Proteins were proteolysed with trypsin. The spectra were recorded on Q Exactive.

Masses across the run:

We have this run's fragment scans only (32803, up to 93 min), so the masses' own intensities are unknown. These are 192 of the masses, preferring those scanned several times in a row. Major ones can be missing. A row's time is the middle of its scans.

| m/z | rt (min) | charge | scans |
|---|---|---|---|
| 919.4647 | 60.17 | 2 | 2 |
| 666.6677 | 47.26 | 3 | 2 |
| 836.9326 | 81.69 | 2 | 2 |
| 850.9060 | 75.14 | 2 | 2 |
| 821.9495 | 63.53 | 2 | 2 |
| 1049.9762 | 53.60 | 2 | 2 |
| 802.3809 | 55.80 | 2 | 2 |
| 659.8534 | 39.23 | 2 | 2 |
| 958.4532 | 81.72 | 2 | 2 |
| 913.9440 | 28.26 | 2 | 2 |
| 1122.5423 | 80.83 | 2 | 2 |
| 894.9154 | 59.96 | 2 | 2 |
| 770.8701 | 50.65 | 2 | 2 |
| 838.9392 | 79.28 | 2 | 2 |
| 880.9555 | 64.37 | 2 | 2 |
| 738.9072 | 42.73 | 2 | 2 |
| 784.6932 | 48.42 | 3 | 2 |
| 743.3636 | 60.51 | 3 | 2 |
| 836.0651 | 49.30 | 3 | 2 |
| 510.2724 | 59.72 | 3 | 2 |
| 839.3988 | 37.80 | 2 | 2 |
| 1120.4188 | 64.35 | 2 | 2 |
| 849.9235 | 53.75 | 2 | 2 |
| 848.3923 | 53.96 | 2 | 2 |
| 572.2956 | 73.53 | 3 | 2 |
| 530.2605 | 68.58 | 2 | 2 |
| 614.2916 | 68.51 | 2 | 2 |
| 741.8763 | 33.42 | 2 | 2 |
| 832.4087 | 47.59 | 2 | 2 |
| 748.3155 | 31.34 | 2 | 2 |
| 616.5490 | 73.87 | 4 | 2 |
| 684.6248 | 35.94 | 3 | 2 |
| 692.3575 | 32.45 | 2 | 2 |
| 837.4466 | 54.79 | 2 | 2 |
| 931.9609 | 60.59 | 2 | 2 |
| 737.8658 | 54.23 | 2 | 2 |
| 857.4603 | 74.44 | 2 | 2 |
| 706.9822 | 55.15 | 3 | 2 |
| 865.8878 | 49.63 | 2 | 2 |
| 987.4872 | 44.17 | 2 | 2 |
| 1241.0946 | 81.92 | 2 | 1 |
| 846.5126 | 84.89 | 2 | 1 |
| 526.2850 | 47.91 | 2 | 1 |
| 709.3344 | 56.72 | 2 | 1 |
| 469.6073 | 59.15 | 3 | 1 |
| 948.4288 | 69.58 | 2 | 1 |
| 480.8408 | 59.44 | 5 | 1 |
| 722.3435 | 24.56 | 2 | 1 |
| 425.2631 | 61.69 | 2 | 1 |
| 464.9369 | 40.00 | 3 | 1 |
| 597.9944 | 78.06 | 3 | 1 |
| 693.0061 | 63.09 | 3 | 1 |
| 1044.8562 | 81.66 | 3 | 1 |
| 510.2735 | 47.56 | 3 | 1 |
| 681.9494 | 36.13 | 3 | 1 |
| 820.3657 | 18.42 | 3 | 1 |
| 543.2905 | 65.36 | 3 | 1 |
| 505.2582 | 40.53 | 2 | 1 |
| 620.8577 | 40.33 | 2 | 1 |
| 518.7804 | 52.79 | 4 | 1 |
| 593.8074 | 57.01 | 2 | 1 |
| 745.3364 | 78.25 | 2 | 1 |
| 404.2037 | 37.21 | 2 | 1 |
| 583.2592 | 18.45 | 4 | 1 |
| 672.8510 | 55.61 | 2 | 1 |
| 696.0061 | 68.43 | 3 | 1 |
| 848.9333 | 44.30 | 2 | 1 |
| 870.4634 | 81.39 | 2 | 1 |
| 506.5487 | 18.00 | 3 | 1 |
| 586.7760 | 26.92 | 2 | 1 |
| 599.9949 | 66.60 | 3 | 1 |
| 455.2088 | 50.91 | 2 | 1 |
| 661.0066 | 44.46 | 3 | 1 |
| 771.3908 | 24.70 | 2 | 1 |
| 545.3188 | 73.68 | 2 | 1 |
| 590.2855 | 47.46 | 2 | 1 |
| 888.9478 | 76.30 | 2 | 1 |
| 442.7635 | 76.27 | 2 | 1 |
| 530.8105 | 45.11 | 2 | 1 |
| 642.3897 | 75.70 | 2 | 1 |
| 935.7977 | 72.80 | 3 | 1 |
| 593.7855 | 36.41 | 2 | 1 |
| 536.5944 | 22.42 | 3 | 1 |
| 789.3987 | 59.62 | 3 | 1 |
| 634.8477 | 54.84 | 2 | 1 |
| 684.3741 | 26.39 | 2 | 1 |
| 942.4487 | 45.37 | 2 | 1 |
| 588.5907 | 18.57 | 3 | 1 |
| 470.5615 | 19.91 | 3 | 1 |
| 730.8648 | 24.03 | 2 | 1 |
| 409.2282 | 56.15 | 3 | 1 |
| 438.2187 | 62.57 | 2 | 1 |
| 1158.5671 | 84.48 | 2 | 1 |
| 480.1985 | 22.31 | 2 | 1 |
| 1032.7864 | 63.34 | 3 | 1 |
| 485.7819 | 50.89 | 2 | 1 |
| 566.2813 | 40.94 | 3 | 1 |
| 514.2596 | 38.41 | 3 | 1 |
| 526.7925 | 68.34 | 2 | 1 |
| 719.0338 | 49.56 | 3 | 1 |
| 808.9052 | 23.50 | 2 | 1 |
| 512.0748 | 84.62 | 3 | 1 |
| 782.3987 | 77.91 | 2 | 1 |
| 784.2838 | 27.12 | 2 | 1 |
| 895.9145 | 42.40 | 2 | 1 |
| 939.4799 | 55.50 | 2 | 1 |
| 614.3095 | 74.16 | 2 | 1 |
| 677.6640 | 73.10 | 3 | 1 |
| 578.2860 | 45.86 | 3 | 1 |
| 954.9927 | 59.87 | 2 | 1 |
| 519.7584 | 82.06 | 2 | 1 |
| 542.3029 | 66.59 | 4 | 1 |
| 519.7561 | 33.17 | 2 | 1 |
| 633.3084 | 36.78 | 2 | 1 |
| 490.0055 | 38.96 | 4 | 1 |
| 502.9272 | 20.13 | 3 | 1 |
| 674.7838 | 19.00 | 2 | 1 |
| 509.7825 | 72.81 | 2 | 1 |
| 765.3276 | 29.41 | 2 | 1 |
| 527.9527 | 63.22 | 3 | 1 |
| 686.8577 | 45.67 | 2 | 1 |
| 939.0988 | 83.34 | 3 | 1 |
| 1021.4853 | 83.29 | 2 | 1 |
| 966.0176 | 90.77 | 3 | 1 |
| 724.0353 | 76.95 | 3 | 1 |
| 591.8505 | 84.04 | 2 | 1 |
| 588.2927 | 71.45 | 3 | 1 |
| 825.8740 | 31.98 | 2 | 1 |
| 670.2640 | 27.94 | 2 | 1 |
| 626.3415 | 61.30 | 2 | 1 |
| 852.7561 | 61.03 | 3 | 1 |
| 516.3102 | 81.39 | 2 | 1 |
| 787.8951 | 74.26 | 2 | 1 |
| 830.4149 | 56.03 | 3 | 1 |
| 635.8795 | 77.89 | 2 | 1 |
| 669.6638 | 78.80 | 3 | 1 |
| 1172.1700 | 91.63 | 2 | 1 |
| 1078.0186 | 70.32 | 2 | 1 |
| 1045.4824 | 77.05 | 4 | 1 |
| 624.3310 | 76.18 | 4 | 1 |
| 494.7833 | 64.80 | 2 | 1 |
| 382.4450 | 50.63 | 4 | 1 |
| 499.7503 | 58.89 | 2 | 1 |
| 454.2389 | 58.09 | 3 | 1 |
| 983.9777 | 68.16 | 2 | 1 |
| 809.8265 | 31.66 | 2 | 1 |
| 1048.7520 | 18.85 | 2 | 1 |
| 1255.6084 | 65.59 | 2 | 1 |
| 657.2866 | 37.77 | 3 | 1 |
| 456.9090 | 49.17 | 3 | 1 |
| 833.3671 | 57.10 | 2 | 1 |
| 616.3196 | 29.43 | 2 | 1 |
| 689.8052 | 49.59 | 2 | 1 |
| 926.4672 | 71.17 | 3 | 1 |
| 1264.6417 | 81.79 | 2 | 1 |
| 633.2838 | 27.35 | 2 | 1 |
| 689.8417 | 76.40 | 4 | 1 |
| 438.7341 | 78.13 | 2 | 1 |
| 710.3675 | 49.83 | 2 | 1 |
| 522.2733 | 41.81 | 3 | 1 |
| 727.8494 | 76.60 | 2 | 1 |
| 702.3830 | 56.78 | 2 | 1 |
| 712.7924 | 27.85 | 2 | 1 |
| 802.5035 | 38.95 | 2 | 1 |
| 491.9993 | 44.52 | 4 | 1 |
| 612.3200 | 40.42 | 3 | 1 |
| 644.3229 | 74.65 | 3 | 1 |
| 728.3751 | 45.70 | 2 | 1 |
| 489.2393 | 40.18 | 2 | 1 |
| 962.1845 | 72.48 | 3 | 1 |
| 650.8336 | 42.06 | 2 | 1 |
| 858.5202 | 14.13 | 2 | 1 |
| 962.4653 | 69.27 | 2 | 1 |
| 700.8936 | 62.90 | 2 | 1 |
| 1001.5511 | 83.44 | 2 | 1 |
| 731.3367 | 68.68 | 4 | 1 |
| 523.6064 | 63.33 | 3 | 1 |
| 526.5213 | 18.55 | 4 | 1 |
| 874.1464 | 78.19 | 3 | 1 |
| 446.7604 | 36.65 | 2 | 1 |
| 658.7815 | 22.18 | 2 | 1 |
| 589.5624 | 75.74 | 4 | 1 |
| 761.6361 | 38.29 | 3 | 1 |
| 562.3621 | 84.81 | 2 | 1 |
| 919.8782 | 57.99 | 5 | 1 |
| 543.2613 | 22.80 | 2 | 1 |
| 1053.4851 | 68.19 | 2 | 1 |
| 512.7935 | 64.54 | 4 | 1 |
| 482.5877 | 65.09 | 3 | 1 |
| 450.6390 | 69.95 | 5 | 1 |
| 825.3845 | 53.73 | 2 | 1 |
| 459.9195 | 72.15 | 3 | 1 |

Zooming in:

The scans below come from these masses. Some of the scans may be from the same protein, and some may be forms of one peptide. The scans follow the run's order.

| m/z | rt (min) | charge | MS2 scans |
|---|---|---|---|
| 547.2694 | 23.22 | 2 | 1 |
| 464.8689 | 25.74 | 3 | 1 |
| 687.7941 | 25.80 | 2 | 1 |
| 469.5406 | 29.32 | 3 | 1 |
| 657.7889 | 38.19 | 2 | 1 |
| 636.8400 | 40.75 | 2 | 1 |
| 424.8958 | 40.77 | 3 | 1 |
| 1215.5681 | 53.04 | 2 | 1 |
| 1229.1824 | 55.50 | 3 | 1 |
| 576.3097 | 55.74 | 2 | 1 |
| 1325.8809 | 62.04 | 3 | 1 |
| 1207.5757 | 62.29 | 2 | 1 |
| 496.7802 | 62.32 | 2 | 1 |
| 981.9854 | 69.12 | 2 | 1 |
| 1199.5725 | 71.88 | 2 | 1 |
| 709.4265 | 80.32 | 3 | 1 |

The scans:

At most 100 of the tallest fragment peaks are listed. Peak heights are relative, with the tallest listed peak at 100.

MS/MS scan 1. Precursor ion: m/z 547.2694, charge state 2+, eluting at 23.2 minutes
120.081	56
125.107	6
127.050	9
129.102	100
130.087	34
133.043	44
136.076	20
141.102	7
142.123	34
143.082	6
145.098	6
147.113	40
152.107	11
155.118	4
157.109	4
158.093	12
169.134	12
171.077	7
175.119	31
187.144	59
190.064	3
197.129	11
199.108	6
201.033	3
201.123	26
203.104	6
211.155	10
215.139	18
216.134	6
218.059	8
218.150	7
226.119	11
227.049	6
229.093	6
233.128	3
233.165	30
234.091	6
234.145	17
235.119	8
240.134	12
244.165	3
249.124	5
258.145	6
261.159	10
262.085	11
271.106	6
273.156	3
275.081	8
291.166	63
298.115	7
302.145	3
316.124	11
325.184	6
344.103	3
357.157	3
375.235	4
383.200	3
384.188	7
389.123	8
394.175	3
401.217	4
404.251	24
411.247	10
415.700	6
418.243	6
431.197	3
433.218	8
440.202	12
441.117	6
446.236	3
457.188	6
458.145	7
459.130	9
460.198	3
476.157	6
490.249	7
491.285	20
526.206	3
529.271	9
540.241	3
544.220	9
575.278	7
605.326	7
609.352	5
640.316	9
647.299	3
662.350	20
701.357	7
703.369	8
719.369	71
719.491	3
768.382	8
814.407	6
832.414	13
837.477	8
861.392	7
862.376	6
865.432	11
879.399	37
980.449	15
Peak identities: y1 at 147.113 | y2 at 234.145 | y3 at 291.166 | y4 at 404.251 | y5 at 491.285 | y6 at 605.326 | y7 at 662.350 | y8 at 719.369 | y9 at 879.399 | y9^2 at 440.202 | y10 at 980.449 | b2 at 215.139 | y1-H2O at 129.102 | y1-NH3 at 130.087 | y2-H2O at 216.134 | y3-H2O at 273.156 | y8-H2O at 701.357 | y9-H2O at 861.392 | y9-NH3 at 862.376 | y9-H2O^2 at 431.197 | b2-H2O at 197.129 | b3-H2O at 357.157 | a2 at 187.144 | internal GGN at 229.093 | internal SIG-H2O at 240.134 | internal SIG at 258.145 | internal C[Carbamidomethyl]GG at 275.081 | internal GGNS at 316.124 | internal C[Carbamidomethyl]GGN at 389.123 | Imm-C(cam) at 133.043
Candidate sequences: {"ITC[Carbamidomethyl]GGNSIGSK": "near certain, 99%"}

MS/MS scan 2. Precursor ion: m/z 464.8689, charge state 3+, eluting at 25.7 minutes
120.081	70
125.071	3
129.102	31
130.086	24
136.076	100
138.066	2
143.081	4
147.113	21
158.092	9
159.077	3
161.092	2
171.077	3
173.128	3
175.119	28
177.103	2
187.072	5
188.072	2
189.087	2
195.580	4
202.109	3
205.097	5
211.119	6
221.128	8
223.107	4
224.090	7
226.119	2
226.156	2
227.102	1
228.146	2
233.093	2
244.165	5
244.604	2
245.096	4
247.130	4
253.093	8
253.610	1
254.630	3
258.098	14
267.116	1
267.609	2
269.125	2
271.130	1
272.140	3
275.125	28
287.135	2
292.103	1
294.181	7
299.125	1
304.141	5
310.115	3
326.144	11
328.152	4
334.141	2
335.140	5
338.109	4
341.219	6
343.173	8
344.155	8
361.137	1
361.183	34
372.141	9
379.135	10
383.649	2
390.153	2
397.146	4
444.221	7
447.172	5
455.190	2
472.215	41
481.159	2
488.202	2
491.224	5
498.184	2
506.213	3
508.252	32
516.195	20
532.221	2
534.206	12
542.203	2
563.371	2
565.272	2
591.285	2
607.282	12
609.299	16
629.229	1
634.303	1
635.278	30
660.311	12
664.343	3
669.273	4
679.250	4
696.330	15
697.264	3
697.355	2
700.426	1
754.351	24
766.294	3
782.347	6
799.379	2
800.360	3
Peak identities: y1 at 175.119 | y3 at 361.183 | y4 at 508.252 | y4^2 at 254.630 | y5 at 609.299 | y6 at 696.330 | b2 at 275.125 | b2^2 at 138.066 | b3 at 390.153 | b3^2 at 195.580 | b4 at 447.172 | b4^2 at 224.090 | b5 at 534.206 | b5^2 at 267.609 | b6 at 697.264 | y1-NH3 at 158.092 | y2-NH3 at 287.135 | y3-H2O at 343.173 | y3-NH3 at 344.155 | y4-NH3 at 491.224 | y5-H2O at 591.285 | b3-H2O at 372.141 | b5-H2O at 516.195 | b7-H2O at 766.294 | b7-H2O^2 at 383.649 | a2 at 247.130 | a5 at 506.213 | a6 at 669.273 | internal GE-CO at 159.077 | internal ST-CO at 161.092 | internal ST-H2O at 171.077 | internal FG-CO at 177.103 | internal GE at 187.072 | internal ST at 189.087 | internal FG at 205.097 | internal HD at 253.093 | internal HDG at 310.115 | internal FGE at 334.141 | internal HDGS at 397.146 | Imm-F at 120.081 | Imm-Y at 136.076
Candidate sequences: {"HHDGSYSTFGER": "near certain, 99%"}

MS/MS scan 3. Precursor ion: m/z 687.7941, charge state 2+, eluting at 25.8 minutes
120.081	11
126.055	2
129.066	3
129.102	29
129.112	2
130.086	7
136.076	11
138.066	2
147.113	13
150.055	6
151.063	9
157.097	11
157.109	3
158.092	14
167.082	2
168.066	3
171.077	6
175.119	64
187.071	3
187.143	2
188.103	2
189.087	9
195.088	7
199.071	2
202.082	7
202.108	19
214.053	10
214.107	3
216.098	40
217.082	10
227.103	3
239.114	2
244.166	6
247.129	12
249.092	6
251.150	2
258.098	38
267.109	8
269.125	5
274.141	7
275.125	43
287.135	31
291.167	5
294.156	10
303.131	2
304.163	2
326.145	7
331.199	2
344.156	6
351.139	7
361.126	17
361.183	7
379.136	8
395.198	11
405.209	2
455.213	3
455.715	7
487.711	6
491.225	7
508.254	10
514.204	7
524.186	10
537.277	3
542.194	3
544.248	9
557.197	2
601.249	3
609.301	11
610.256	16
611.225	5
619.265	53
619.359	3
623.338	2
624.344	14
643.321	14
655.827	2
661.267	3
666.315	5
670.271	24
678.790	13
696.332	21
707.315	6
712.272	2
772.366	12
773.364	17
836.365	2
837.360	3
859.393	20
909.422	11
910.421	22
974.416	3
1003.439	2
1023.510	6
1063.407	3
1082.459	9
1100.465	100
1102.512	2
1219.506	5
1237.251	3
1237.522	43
Compared with scan 2, the neutral mass is about 18.01 Da lighter. Recurring here: scan 2's b2, y1, y3, y4, y5 and y6.
Peak identities: y1 at 175.119 | y2 at 304.163 | y3 at 361.183 | y4 at 508.254 | y5 at 609.301 | y6 at 696.332 | y7 at 859.393 | y10 at 1100.465 | y11 at 1237.522 | y11^2 at 619.265 | b2 at 275.125 | y1-H2O at 157.109 | y1-NH3 at 158.092 | y2-NH3 at 287.135 | y3-NH3 at 344.156 | y4-NH3 at 491.225 | y10-H2O at 1082.459 | y11-H2O at 1219.506 | y11-H2O^2 at 610.256 | a2 at 247.129 | precursor-H2O^2 at 678.790 | internal ST-H2O at 171.077 | internal GE at 187.071 | internal ST at 189.087 | internal HD[Dehydrated]GS at 379.136 | Imm-F at 120.081 | Imm-R at 129.112 | Imm-Y at 136.076
Candidate sequences: {"HHD[Dehydrated]GSYSTFGER": "likely, 80%", "HHDGS[Dehydrated]YSTFGER": "long shot, 5%"}
The peaks do not settle the modification site.

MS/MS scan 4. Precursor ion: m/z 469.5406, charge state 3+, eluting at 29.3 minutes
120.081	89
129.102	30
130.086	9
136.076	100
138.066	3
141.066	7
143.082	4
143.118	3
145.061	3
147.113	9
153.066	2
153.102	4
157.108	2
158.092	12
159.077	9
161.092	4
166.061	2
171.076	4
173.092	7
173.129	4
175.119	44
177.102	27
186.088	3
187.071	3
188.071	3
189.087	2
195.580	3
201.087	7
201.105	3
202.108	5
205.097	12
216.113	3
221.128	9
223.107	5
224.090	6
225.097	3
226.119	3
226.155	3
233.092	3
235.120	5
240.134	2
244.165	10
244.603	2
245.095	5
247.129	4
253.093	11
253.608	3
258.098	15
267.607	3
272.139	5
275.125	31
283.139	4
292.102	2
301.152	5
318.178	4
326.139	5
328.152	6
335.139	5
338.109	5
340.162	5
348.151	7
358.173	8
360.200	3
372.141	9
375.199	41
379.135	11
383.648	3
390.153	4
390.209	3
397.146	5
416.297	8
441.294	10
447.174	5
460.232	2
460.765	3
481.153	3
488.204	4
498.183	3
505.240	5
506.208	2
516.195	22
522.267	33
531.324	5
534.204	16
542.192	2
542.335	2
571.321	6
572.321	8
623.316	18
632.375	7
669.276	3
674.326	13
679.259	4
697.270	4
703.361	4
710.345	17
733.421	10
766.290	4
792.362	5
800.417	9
Compared with scan 2, this peptide measures about 14.02 Da heavier. The peaks in common include scan 2's b3, b3^2, b4, b4^2, b5, b5^2, b6 and y1. Moved by the same mass: scan 2's y3 to 375.199, y4 to 522.267, y5 to 623.316, y6 to 710.345.
Peak identities: y1 at 175.119 | y2 at 318.178 | y3 at 375.199 | y4 at 522.267 | y5 at 623.316 | y6 at 710.345 | b2 at 275.125 | b2^2 at 138.066 | b3 at 390.153 | b3^2 at 195.580 | b4 at 447.174 | b4^2 at 224.090 | b5 at 534.204 | b5^2 at 267.607 | b6 at 697.270 | y1-H2O at 157.108 | y1-NH3 at 158.092 | y2-NH3 at 301.152 | y3-NH3 at 358.173 | y4-NH3 at 505.240 | b3-H2O at 372.141 | b5-H2O at 516.195 | b6-H2O at 679.259 | b7-H2O at 766.290 | b7-H2O^2 at 383.648 | a2 at 247.129 | a5 at 506.208 | a6 at 669.276 | internal GS at 145.061 | internal ST-CO at 161.092 | internal ST-H2O at 171.076 | internal GE[Methyl]-CO at 173.092 | internal FG-CO at 177.102 | internal ST at 189.087 | internal GE[Methyl] at 201.087 | internal FG at 205.097 | internal HD-CO at 225.097 | internal HD at 253.093 | internal HDGS at 397.146 | Imm-F at 120.081 | Imm-Y at 136.076
Candidate sequences: {"HHDGSYSTFGE[Methyl]R": "very likely, 90%"}

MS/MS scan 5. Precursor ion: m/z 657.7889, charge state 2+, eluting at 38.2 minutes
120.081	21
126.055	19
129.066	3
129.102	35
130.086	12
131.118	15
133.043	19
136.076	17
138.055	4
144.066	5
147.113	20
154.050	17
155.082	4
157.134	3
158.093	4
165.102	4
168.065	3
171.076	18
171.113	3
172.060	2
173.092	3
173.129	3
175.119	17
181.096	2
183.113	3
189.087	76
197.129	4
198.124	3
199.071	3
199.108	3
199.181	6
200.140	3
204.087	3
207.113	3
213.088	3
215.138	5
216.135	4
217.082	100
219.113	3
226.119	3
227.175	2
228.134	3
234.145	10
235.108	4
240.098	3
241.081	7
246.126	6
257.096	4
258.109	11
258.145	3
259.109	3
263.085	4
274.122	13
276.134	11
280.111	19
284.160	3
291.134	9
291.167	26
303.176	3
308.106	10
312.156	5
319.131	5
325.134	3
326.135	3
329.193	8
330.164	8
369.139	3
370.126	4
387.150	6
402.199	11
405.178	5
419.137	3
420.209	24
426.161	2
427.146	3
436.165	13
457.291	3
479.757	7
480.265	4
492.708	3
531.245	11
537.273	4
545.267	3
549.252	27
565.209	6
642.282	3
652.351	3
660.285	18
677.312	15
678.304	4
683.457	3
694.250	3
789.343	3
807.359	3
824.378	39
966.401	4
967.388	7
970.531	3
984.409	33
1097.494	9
Peak identities: y1 at 147.113 | y2 at 234.145 | y3 at 291.167 | y4 at 420.209 | y5 at 549.252 | y6 at 677.312 | y7 at 824.378 | y8 at 984.409 | y8^2 at 492.708 | y9 at 1097.494 | b2 at 217.082 | b3 at 330.164 | y1-H2O at 129.102 | y1-NH3 at 130.086 | y2-H2O at 216.135 | y4-H2O at 402.199 | y5-H2O at 531.245 | y6-NH3 at 660.285 | y7-NH3 at 807.359 | y8-H2O at 966.401 | y8-NH3 at 967.388 | b2-H2O at 199.071 | b3-H2O at 312.156 | a2 at 189.087 | internal QE-H2O at 240.098 | internal IC[Carbamidomethyl]-CO at 246.126 | internal QE at 258.109 | internal IC[Carbamidomethyl] at 274.122 | internal FQ at 276.134 | internal C[Carbamidomethyl]F-CO at 280.111 | internal C[Carbamidomethyl]F at 308.106 | internal QEE-H2O at 369.139 | internal QEE at 387.150 | internal FQE at 405.178 | internal C[Carbamidomethyl]FQ at 436.165 | internal C[Carbamidomethyl]FQE at 565.209 | Imm-F at 120.081 | Imm-C(cam) at 133.043
Candidate sequences: {"SEIC[Carbamidomethyl]FQEEGSK isolated at M+1": "near certain, 99%"}

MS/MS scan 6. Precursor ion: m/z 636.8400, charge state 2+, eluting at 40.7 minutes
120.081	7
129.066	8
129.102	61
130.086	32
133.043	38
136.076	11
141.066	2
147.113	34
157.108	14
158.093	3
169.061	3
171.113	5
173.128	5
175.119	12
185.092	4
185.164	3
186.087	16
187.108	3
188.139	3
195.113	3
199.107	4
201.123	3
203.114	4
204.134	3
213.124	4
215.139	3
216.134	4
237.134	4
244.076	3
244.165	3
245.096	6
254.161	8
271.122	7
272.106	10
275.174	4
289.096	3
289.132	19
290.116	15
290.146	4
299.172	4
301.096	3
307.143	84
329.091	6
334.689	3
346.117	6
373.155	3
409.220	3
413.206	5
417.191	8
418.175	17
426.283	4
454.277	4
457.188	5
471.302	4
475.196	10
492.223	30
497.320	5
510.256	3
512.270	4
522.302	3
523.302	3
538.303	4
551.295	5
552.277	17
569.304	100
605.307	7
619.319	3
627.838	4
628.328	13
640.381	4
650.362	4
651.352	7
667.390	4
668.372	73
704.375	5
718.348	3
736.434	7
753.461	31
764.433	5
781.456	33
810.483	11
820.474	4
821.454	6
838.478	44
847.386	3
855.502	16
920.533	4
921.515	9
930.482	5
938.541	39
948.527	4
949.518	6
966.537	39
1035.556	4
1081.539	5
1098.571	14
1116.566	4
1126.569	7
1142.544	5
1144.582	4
Peak identities: y1 at 147.113 | y2 at 307.143 | y4 at 492.223 | y5 at 605.307 | y6 at 704.375 | y10 at 1116.566 | b2 at 254.161 | b4 at 454.277 | b5 at 569.304 | b6 at 668.372 | b6^2 at 334.689 | b7 at 781.456 | b8 at 838.478 | b9 at 966.537 | b10 at 1126.569 | y1-H2O at 129.102 | y1-NH3 at 130.086 | y2-H2O at 289.132 | y2-NH3 at 290.116 | y3-H2O at 417.191 | y3-NH3 at 418.175 | y4-NH3 at 475.196 | y10-H2O at 1098.571 | b2-NH3 at 237.134 | b5-H2O at 551.295 | b5-NH3 at 552.277 | b6-H2O at 650.362 | b6-NH3 at 651.352 | b7-NH3 at 764.433 | b8-H2O at 820.474 | b8-NH3 at 821.454 | b9-H2O at 948.527 | b9-NH3 at 949.518 | a4 at 426.283 | a6 at 640.381 | a7 at 753.461 | a8 at 810.483 | a9 at 938.541 | precursor-H2O^2 at 627.838 | precursor-NH3^2 at 628.328 | internal GQ-CO at 158.093 | internal IG at 171.113 | internal SL-CO at 173.128 | internal PS at 185.092 | internal GQ at 186.087 | internal SL at 201.123 | internal QC[Carbamidomethyl] at 289.096 | internal IGQ at 299.172 | internal GQC[Carbamidomethyl] at 346.117 | internal PSLD at 413.206 | internal PSLDV at 512.270 | Imm-C(cam) at 133.043
Candidate sequences: {"RPSLDVIGQC[Carbamidomethyl]K": "near certain, 99%"}

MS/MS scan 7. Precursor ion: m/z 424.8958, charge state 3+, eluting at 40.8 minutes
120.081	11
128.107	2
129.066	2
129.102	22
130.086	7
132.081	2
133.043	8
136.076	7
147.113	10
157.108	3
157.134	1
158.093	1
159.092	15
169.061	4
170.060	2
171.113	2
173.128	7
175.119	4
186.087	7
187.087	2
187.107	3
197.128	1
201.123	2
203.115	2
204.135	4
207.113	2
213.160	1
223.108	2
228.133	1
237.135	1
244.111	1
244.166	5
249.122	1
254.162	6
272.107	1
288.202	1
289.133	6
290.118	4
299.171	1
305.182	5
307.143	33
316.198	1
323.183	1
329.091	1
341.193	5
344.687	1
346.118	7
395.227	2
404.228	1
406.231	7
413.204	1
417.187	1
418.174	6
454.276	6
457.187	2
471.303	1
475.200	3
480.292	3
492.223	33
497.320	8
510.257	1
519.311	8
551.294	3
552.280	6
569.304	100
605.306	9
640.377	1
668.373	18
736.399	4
Same neutral mass as scan 6, in a different charge state and at about the same time. The peaks in common include scan 6's b2, b4, b5, b6, y1, y2, y4 and y5.
Peak identities: y1 at 147.113 | y2 at 307.143 | y4 at 492.223 | y5 at 605.306 | b2 at 254.162 | b3 at 341.193 | b4 at 454.276 | b5 at 569.304 | b6 at 668.373 | y1-H2O at 129.102 | y1-NH3 at 130.086 | y2-H2O at 289.133 | y2-NH3 at 290.118 | y3-NH3 at 418.174 | y4-NH3 at 475.200 | b2-NH3 at 237.135 | b3-H2O at 323.183 | b5-H2O at 551.294 | b5-NH3 at 552.280 | a6 at 640.377 | internal GQ-CO at 158.093 | internal IG at 171.113 | internal SL-CO at 173.128 | internal GQ at 186.087 | internal SL at 201.123 | internal VI at 213.160 | internal IGQ at 299.171 | internal GQC[Carbamidomethyl] at 346.118 | internal PSLD at 413.204 | Imm-C(cam) at 133.043
Candidate sequences: {"RPSLDVIGQC[Carbamidomethyl]K": "near certain, 99%"}

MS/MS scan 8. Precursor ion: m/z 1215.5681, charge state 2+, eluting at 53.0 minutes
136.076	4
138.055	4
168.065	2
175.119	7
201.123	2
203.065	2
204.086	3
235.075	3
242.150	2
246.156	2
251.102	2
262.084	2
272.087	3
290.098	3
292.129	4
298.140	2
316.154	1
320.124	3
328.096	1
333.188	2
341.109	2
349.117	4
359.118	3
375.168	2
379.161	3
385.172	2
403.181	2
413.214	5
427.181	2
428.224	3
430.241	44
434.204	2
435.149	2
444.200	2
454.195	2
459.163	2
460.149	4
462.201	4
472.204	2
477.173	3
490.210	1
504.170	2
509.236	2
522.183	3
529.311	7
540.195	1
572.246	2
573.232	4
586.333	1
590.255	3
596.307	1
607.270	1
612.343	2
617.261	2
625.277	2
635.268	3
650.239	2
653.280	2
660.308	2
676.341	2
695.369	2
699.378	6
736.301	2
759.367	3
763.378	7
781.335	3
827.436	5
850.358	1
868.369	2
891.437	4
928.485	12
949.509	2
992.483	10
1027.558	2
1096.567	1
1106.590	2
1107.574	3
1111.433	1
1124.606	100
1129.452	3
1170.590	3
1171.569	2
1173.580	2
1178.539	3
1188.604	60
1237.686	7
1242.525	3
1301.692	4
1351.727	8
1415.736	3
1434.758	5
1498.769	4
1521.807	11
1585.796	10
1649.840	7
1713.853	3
Peak identities: y1 at 175.119 | y2 at 246.156 | y3 at 333.188 | y4 at 430.241 | y5 at 529.311 | y6 at 676.341 | y7 at 763.378 | y8 at 891.437 | y9 at 992.483 | y11 at 1188.604 | y12 at 1301.692 | y13 at 1415.736 | b2 at 201.123 | b3 at 316.154 | b4 at 403.181 | b5 at 490.210 | b6 at 653.280 | b7 at 781.335 | b8 at 868.369 | b10 at 1129.452 | b11 at 1242.525 | y4-NH3 at 413.214 | y6-CH4SO at 612.343 | y7-CH4SO at 699.378 | y8-CH4SO at 827.436 | y9-CH4SO at 928.485 | y10-CH4SO at 1027.558 | y11-CH4SO at 1124.606 | y11-H2O at 1170.590 | y11-NH3 at 1171.569 | y12-CH4SO at 1237.686 | y13-CH4SO at 1351.727 | y14-CH4SO at 1498.769 | y15-CH4SO at 1585.796 | y16-CH4SO at 1713.853 | b3-H2O at 298.140 | b4-H2O at 385.172 | b5-H2O at 472.204 | b6-H2O at 635.268 | b8-H2O at 850.358 | b10-H2O at 1111.433 | b11-CH4SO at 1178.539 | internal SD at 203.065 | internal SM[Oxidation] at 235.075 | internal SY at 251.102 | internal M[Oxidation]N at 262.084 | internal SDS-H2O at 272.087 | internal SDS at 290.098 | internal YQ at 292.129 | internal SM[Oxidation]N at 349.117 | internal M[Oxidation]NI at 375.168 | internal SYQ at 379.161 | internal SM[Oxidation]NI at 462.201 | internal QSM[Oxidation]N at 477.173 | Imm-Y at 136.076
Candidate sequences: {"LSDSSYQSM[Oxidation]NIPVTQSM[Oxidation]VPSAR": "near certain, 99%"}

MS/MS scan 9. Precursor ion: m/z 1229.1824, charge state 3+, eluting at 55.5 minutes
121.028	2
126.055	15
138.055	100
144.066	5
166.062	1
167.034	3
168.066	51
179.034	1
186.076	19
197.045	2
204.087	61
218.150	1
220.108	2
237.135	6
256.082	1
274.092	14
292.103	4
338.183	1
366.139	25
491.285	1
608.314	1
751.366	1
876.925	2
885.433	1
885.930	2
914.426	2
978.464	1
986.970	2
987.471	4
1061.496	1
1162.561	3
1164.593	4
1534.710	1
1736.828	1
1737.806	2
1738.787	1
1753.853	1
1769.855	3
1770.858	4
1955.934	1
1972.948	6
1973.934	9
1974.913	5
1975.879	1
Peak identities: y2 at 218.150 | y5 at 491.285 | y7 at 751.366 | y8 at 914.426 | y9 at 1061.496 | y10 at 1162.561 | b2 at 237.135 | b3 at 338.183 | b6 at 608.314 | b14-H2O at 1534.710 | ox HexNAc fragment at 138.055 | ox HexNAc fragment at 144.066 | ox HexNAc-2H2O at 168.066 | ox HexNAc-H2O at 186.076 | ox HexNAc at 204.087 | ox NeuAc-H2O at 274.092 | ox NeuAc at 292.103 | ox HexHexNAc at 366.139 | Y0^2 at 885.433 | Y1^2 at 986.970 | Y0 at 1769.855 | Y1 at 1972.948 | Y0^2 M+1 at 885.930 | Y1^2 M+1 at 987.471 | Y0 M+1 at 1770.858
Candidate sequences: {"VHTGN[Glycan:HexNAc4Hex5NeuAc1]VTFYMESSVAK isolated at M+2": "very likely, 90%"}

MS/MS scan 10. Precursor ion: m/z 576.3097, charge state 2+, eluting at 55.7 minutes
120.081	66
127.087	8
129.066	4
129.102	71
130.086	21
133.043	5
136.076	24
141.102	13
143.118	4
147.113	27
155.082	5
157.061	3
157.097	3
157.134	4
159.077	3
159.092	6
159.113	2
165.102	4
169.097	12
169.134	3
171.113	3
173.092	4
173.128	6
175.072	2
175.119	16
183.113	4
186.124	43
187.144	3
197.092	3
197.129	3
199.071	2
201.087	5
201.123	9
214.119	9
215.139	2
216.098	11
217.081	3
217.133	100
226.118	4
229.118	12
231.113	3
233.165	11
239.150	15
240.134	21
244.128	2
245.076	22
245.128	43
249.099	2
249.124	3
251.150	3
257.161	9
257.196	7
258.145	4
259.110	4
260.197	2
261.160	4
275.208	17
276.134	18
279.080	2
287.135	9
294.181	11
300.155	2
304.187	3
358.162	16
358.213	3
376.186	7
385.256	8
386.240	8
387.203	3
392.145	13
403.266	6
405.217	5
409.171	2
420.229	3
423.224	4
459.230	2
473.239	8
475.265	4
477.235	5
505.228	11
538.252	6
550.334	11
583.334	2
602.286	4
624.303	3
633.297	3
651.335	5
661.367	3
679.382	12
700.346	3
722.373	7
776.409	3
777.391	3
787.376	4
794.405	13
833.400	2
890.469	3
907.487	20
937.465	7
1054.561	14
Peak identities: y1 at 147.113 | y2 at 275.208 | y3 at 403.266 | y4 at 550.334 | y5 at 679.382 | y6 at 794.405 | y7 at 907.487 | y8 at 1054.561 | b2 at 245.128 | b3 at 358.213 | b4 at 473.239 | b5 at 602.286 | y1-H2O at 129.102 | y1-NH3 at 130.086 | y2-H2O at 257.196 | y3-H2O at 385.256 | y3-NH3 at 386.240 | y5-H2O at 661.367 | y7-NH3 at 890.469 | a2 at 217.133 | internal LDE at 358.162 | internal FLD at 376.186 | internal DEF at 392.145 | internal FLDE at 505.228 | Imm-F at 120.081
Candidate sequences: {"PFLDEFQKK": "near certain, 99%"}

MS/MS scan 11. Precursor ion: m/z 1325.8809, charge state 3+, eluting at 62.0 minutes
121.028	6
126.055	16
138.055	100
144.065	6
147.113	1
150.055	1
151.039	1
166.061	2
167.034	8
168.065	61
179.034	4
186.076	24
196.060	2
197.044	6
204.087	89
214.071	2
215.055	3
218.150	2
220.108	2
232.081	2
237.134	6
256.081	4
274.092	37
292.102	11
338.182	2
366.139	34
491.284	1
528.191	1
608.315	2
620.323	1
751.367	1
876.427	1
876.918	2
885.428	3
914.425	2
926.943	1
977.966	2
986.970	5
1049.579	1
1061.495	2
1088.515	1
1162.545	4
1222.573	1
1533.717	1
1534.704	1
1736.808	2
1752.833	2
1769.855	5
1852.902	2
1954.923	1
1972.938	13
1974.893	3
Peak identities: y1 at 147.113 | y2 at 218.150 | y5 at 491.284 | y6 at 620.323 | y7 at 751.367 | y8 at 914.425 | y9 at 1061.495 | y10 at 1162.545 | y14 at 1533.717 | b2 at 237.134 | b3 at 338.182 | b6 at 608.315 | b14-H2O at 1534.704 | ox HexNAc fragment at 138.055 | ox HexNAc fragment at 144.065 | ox HexNAc-2H2O at 168.065 | ox HexNAc-H2O at 186.076 | ox HexNAc at 204.087 | ox NeuAc-H2O at 274.092 | ox NeuAc at 292.102 | ox HexHexNAc at 366.139 | ox Hex2HexNAc at 528.191 | Y0^2 at 885.428 | Y1^2 at 986.970 | Y2^2 at 1088.515 | Y0 at 1769.855 | Y1 at 1972.938
Candidate sequences: {"VHTGN[Glycan:HexNAc4Hex5NeuAc2]VTFYMESSVAK isolated at M+1": "very likely, 90%"}

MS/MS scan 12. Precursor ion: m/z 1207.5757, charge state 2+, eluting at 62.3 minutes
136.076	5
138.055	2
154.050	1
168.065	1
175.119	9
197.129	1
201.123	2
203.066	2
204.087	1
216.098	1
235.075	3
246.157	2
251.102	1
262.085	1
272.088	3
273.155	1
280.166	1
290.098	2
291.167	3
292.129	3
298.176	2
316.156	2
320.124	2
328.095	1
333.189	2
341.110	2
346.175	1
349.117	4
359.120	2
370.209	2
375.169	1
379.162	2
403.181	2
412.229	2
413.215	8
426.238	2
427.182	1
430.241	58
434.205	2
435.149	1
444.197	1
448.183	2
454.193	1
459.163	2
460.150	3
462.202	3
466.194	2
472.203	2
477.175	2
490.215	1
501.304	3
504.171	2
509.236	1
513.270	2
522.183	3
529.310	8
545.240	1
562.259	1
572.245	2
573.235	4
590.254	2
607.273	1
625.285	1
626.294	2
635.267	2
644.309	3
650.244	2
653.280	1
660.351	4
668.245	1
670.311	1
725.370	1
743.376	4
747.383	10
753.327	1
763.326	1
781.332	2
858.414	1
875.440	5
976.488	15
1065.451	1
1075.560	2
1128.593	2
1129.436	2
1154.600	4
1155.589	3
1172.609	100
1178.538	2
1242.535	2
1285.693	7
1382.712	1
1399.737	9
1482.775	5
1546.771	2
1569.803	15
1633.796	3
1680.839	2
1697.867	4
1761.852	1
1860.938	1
Relative to scan 8, the neutral mass is about 15.98 Da lighter. The peaks in common include that scan's b7, b10, b11, y1, y2, y3, y4 and y5. Moved by the same mass: that scan's y6 to 660.351, y7 to 747.383, y8 to 875.440, y9 to 976.488, y11 to 1172.609.
Peak identities: y1 at 175.119 | y2 at 246.157 | y3 at 333.189 | y4 at 430.241 | y5 at 529.310 | y6 at 660.351 | y7 at 747.383 | y8 at 875.440 | y9 at 976.488 | y10 at 1075.560 | y11 at 1172.609 | y12 at 1285.693 | y13 at 1399.737 | y14 at 1546.771 | y15 at 1633.796 | y16 at 1761.852 | b2 at 201.123 | b4 at 403.181 | b5 at 490.215 | b6 at 653.280 | b7 at 781.332 | b10 at 1129.436 | b11 at 1242.535 | y4-H2O at 412.229 | y4-NH3 at 413.215 | y8-NH3 at 858.414 | y11-H2O at 1154.600 | y11-NH3 at 1155.589 | y13-NH3 at 1382.712 | y14-CH4SO at 1482.775 | y15-CH4SO at 1569.803 | y16-CH4SO at 1697.867 | y17-CH4SO at 1860.938 | b5-H2O at 472.203 | b6-H2O at 635.267 | b7-H2O at 763.326 | b10-CH4SO at 1065.451 | b11-CH4SO at 1178.538 | a6 at 625.285 | internal PV at 197.129 | internal SD at 203.066 | internal QS at 216.098 | internal SM[Oxidation] at 235.075 | internal SY at 251.102 | internal M[Oxidation]N at 262.085 | internal SDS-H2O at 272.088 | internal PVT-H2O at 280.166 | internal SDS at 290.098 | internal YQ at 292.129 | internal PVT at 298.176 | internal SM[Oxidation]N at 349.117 | internal M[Oxidation]NI at 375.169 | internal SYQ at 379.162 | internal PVTQ at 426.238 | internal TQSM at 448.183 | internal SM[Oxidation]NI at 462.202 | internal SSYQ at 466.194 | internal QSM[Oxidation]N at 477.175 | internal PVTQS at 513.270 | internal PVTQSM at 644.309 | Imm-Y at 136.076
Candidate sequences: {"LSDSSYQSM[Oxidation]NIPVTQSMVPSAR": "near certain, 99%"}

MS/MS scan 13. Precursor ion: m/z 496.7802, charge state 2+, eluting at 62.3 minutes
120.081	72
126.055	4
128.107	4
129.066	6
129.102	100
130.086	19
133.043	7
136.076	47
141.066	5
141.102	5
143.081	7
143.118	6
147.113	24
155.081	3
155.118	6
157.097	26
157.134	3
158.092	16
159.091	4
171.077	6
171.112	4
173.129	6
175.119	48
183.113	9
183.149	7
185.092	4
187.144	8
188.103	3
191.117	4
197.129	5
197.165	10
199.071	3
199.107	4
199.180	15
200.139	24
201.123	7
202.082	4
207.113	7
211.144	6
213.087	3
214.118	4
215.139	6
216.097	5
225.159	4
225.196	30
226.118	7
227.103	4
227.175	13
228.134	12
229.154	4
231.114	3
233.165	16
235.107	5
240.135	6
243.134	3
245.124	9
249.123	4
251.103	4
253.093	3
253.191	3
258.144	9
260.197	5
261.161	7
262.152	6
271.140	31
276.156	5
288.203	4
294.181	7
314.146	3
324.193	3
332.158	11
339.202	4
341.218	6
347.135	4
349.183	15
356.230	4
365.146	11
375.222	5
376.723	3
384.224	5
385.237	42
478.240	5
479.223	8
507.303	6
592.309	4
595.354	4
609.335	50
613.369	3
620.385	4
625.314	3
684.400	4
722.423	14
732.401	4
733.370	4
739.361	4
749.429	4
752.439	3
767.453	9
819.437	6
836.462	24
Peak identities: y1 at 175.119 | y2 at 262.152 | y3 at 349.183 | y5 at 609.335 | y6 at 722.423 | y7 at 836.462 | b2 at 157.097 | b3 at 271.140 | b4 at 384.224 | y1-NH3 at 158.092 | y2-NH3 at 245.124 | y3-NH3 at 332.158 | y4-H2O at 478.240 | y4-NH3 at 479.223 | y5-NH3 at 592.309 | y7-NH3 at 819.437 | a2 at 129.102 | a4 at 356.230 | internal LL-CO at 199.180 | internal NL-CO at 200.139 | internal FS-CO at 207.113 | internal VN at 214.118 | internal LL at 227.175 | internal NL at 228.134 | internal LF-CO at 233.165 | internal FS at 235.107 | internal LF at 261.161 | internal NLL at 341.218 | Imm-F at 120.081
Candidate sequences: {"GVNLLFSSR": "near certain, 99%"}

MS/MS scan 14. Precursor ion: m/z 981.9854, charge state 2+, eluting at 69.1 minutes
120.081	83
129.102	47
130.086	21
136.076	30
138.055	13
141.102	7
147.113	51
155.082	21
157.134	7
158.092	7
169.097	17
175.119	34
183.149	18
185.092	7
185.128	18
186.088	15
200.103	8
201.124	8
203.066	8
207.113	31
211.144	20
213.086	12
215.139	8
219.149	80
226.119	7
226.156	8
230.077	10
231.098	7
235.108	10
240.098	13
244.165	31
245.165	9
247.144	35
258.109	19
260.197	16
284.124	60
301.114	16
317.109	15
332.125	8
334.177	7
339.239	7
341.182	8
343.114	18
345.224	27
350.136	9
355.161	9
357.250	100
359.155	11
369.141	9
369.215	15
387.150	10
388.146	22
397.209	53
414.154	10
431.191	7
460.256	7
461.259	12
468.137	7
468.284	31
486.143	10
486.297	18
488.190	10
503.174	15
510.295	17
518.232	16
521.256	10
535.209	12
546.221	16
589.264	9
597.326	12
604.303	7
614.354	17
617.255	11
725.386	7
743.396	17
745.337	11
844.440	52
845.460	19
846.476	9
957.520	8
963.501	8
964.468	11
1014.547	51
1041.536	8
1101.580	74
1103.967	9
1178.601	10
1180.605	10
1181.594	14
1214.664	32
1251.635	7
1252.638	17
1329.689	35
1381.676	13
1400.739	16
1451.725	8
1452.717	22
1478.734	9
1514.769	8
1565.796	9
Peak identities: y1 at 147.113 | y2 at 260.197 | y3 at 357.250 | y4 at 486.297 | y5 at 614.354 | y6 at 743.396 | y7 at 844.440 | y8 at 957.520 | y9 at 1014.547 | y10 at 1101.580 | y11 at 1214.664 | y12 at 1329.689 | y13 at 1400.739 | y14 at 1514.769 | b2 at 247.144 | b3 at 334.177 | y1-H2O at 129.102 | y1-NH3 at 130.086 | y3-H2O at 339.239 | y4-H2O at 468.284 | y5-NH3 at 597.326 | y6-H2O at 725.386 | b4-H2O at 431.191 | b5-NH3 at 546.221 | b6-NH3 at 617.255 | a2 at 219.149 | internal NA-CO at 158.092 | internal PL-CO at 183.149 | internal NA at 186.088 | internal LS at 201.124 | internal SD at 203.066 | internal FS-CO at 207.113 | internal PL at 211.144 | internal TE-H2O at 213.086 | internal IT at 215.139 | internal DN at 230.077 | internal TE at 231.098 | internal FS at 235.108 | internal EQ-H2O at 240.098 | internal EQ at 258.109 | internal DNA at 301.114 | internal SDN at 317.109 | internal FSD-H2O at 332.125 | internal FSD at 350.136 | internal QEP at 355.161 | internal TEQ at 359.155 | internal EQE-H2O at 369.141 | internal EQE at 387.150 | internal SDNA at 388.146 | Imm-F at 120.081
Candidate sequences: {"VFSDNADLSGITEQEPLK": "near certain, 99%"}

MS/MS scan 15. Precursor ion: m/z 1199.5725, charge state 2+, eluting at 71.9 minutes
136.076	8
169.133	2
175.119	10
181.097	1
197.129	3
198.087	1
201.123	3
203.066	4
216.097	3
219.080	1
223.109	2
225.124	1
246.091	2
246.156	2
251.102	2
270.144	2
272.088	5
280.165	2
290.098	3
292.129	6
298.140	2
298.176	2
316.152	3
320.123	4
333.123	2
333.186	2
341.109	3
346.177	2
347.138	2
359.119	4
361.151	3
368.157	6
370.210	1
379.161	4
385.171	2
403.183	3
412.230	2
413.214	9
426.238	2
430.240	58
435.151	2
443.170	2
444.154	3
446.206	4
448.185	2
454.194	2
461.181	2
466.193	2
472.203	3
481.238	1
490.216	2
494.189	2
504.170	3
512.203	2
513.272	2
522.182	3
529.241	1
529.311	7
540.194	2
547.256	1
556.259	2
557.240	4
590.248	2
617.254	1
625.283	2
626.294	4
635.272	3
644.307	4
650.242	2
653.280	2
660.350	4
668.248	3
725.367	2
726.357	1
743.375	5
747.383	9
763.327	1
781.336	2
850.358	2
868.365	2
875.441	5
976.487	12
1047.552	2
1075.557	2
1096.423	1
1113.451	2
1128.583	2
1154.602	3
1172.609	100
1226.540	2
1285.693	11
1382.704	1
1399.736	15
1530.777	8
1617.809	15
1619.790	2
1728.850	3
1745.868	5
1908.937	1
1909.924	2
Compared with scan 12, the neutral mass is about 16.01 Da lighter. Shared peaks include scan 12's y6, y7, y8, y9, y10, y11, y12 and y13. Shifted by that mass: that scan's b10 to 1113.451, b11 to 1226.540, y14 to 1530.777, y15 to 1617.809, y16 to 1745.868.
Peak identities: y1 at 175.119 | y2 at 246.156 | y3 at 333.186 | y4 at 430.240 | y5 at 529.311 | y6 at 660.350 | y7 at 747.383 | y8 at 875.441 | y9 at 976.487 | y10 at 1075.557 | y11 at 1172.609 | y12 at 1285.693 | y13 at 1399.736 | y14 at 1530.777 | y15 at 1617.809 | y16 at 1745.868 | y17 at 1908.937 | b2 at 201.123 | b3 at 316.152 | b4 at 403.183 | b5 at 490.216 | b6 at 653.280 | b7 at 781.336 | b8 at 868.365 | b10 at 1113.451 | b11 at 1226.540 | y4-H2O at 412.230 | y4-NH3 at 413.214 | y11-H2O at 1154.602 | y13-NH3 at 1382.704 | y16-NH3 at 1728.850 | b3-H2O at 298.140 | b4-H2O at 385.171 | b5-H2O at 472.203 | b6-H2O at 635.272 | b7-H2O at 763.327 | b8-H2O at 850.358 | b10-NH3 at 1096.423 | a6 at 625.283 | internal PV-CO at 169.133 | internal PV at 197.129 | internal QS-H2O at 198.087 | internal SD at 203.066 | internal QS at 216.097 | internal SM at 219.080 | internal SY-CO at 223.109 | internal MN at 246.091 | internal SY at 251.102 | internal SDS-H2O at 272.088 | internal PVT-H2O at 280.165 | internal SDS at 290.098 | internal YQ at 292.129 | internal PVT at 298.176 | internal SMN at 333.123 | internal QSM at 347.138 | internal SYQ-H2O at 361.151 | internal SYQ at 379.161 | internal PVTQ at 426.238 | internal SMNI at 446.206 | internal TQSM at 448.185 | internal QSMN at 461.181 | internal SSYQ at 466.193 | internal PVTQSM at 644.307 | Imm-Y at 136.076 | y17 M+1 at 1909.924
Candidate sequences: {"LSDSSYQSMNIPVTQSMVPSAR": "near certain, 99%"}

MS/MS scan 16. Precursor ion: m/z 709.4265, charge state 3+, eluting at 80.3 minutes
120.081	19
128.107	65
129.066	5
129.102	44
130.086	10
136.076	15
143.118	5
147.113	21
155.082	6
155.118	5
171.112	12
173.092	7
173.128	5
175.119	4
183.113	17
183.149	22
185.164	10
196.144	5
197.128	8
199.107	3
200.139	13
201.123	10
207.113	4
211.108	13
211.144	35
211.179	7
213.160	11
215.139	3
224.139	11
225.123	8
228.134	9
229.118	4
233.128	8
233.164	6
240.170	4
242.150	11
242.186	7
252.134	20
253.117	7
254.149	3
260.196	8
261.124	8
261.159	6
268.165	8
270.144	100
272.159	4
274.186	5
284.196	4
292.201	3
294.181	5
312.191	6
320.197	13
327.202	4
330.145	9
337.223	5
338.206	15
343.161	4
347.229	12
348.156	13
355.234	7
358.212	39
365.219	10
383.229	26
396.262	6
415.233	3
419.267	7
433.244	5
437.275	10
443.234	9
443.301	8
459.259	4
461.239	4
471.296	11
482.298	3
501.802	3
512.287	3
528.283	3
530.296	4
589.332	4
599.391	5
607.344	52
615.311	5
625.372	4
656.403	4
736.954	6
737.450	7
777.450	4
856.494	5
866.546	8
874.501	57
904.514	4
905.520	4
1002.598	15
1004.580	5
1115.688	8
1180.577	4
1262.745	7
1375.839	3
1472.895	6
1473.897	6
Peak identities: y1 at 147.113 | y2 at 260.196 | y3 at 347.229 | y5 at 607.344 | y7 at 777.450 | y8 at 874.501 | y9 at 1002.598 | y9^2 at 501.802 | y10 at 1115.688 | y11 at 1262.745 | y12 at 1375.839 | y13 at 1472.895 | y13^2 at 736.954 | b2 at 270.144 | b3 at 383.229 | b4 at 482.298 | y1-H2O at 129.102 | y1-NH3 at 130.086 | y2-H2O at 242.186 | y5-H2O at 589.332 | y8-H2O at 856.494 | b2-H2O at 252.134 | b2-NH3 at 253.117 | b3-H2O at 365.219 | a1 at 128.107 | a2 at 242.150 | a3 at 355.234 | internal VA-CO at 143.118 | internal PG at 155.082 | internal VA at 171.112 | internal AT at 173.092 | internal SI-CO at 173.128 | internal SI-H2O at 183.113 | internal PL-CO at 183.149 | internal LV-CO at 185.164 | internal TP at 199.107 | internal NL-CO at 200.139 | internal SI at 201.123 | internal PL at 211.144 | internal LV at 213.160 | internal NL at 228.134 | internal PY-CO at 233.128 | internal LF-CO at 233.164 | internal VAT-H2O at 254.149 | internal PY at 261.124 | internal LF at 261.159 | internal PGI at 268.165 | internal VAT at 272.159 | internal LVA at 284.196 | internal TPL-H2O at 294.181 | internal TPL at 312.191 | internal NLV at 327.202 | internal PYS-H2O at 330.145 | internal PYS at 348.156 | internal PLF at 358.212 | internal LKPG at 396.262 | internal TPLF at 459.259 | internal IPYS at 461.239 | internal PLFL at 471.296 | internal PGIPY at 528.283 | internal PLFLK at 599.391 | internal PGIPYS at 615.311 | Imm-F at 120.081 | Imm-Y at 136.076 | y13^2 M+1 at 737.450 | y13 M+1 at 1473.897
Candidate sequences: {"[Acetyl]-LNLVATPLFLKPGIPYSIK": "likely, 75%"}

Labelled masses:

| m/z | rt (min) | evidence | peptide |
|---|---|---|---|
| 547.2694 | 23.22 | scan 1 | ITC[Carbamidomethyl]GGNSIGSK |
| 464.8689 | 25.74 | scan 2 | HHDGSYSTFGER |
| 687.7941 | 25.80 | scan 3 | HHD[Dehydrated]GSYSTFGER (site uncertain) |
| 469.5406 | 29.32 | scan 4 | HHDGSYSTFGE[Methyl]R |
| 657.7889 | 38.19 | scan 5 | SEIC[Carbamidomethyl]FQEEGSK isolated at M+1 |
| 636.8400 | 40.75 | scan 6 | RPSLDVIGQC[Carbamidomethyl]K |
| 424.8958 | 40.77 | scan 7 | RPSLDVIGQC[Carbamidomethyl]K |
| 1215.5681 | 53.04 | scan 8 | LSDSSYQSM[Oxidation]NIPVTQSM[Oxidation]VPSAR |
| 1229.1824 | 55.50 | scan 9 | VHTGN[Glycan:HexNAc4Hex5NeuAc1]VTFYMESSVAK isolated at M+2 |
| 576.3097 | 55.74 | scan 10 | PFLDEFQKK |
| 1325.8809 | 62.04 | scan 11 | VHTGN[Glycan:HexNAc4Hex5NeuAc2]VTFYMESSVAK isolated at M+1 |
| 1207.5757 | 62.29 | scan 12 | LSDSSYQSM[Oxidation]NIPVTQSMVPSAR |
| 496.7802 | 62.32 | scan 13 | GVNLLFSSR |
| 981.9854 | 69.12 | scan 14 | VFSDNADLSGITEQEPLK |
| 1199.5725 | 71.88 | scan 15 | LSDSSYQSMNIPVTQSMVPSAR |
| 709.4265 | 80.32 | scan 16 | [Acetyl]-LNLVATPLFLKPGIPYSIK (uncertain) |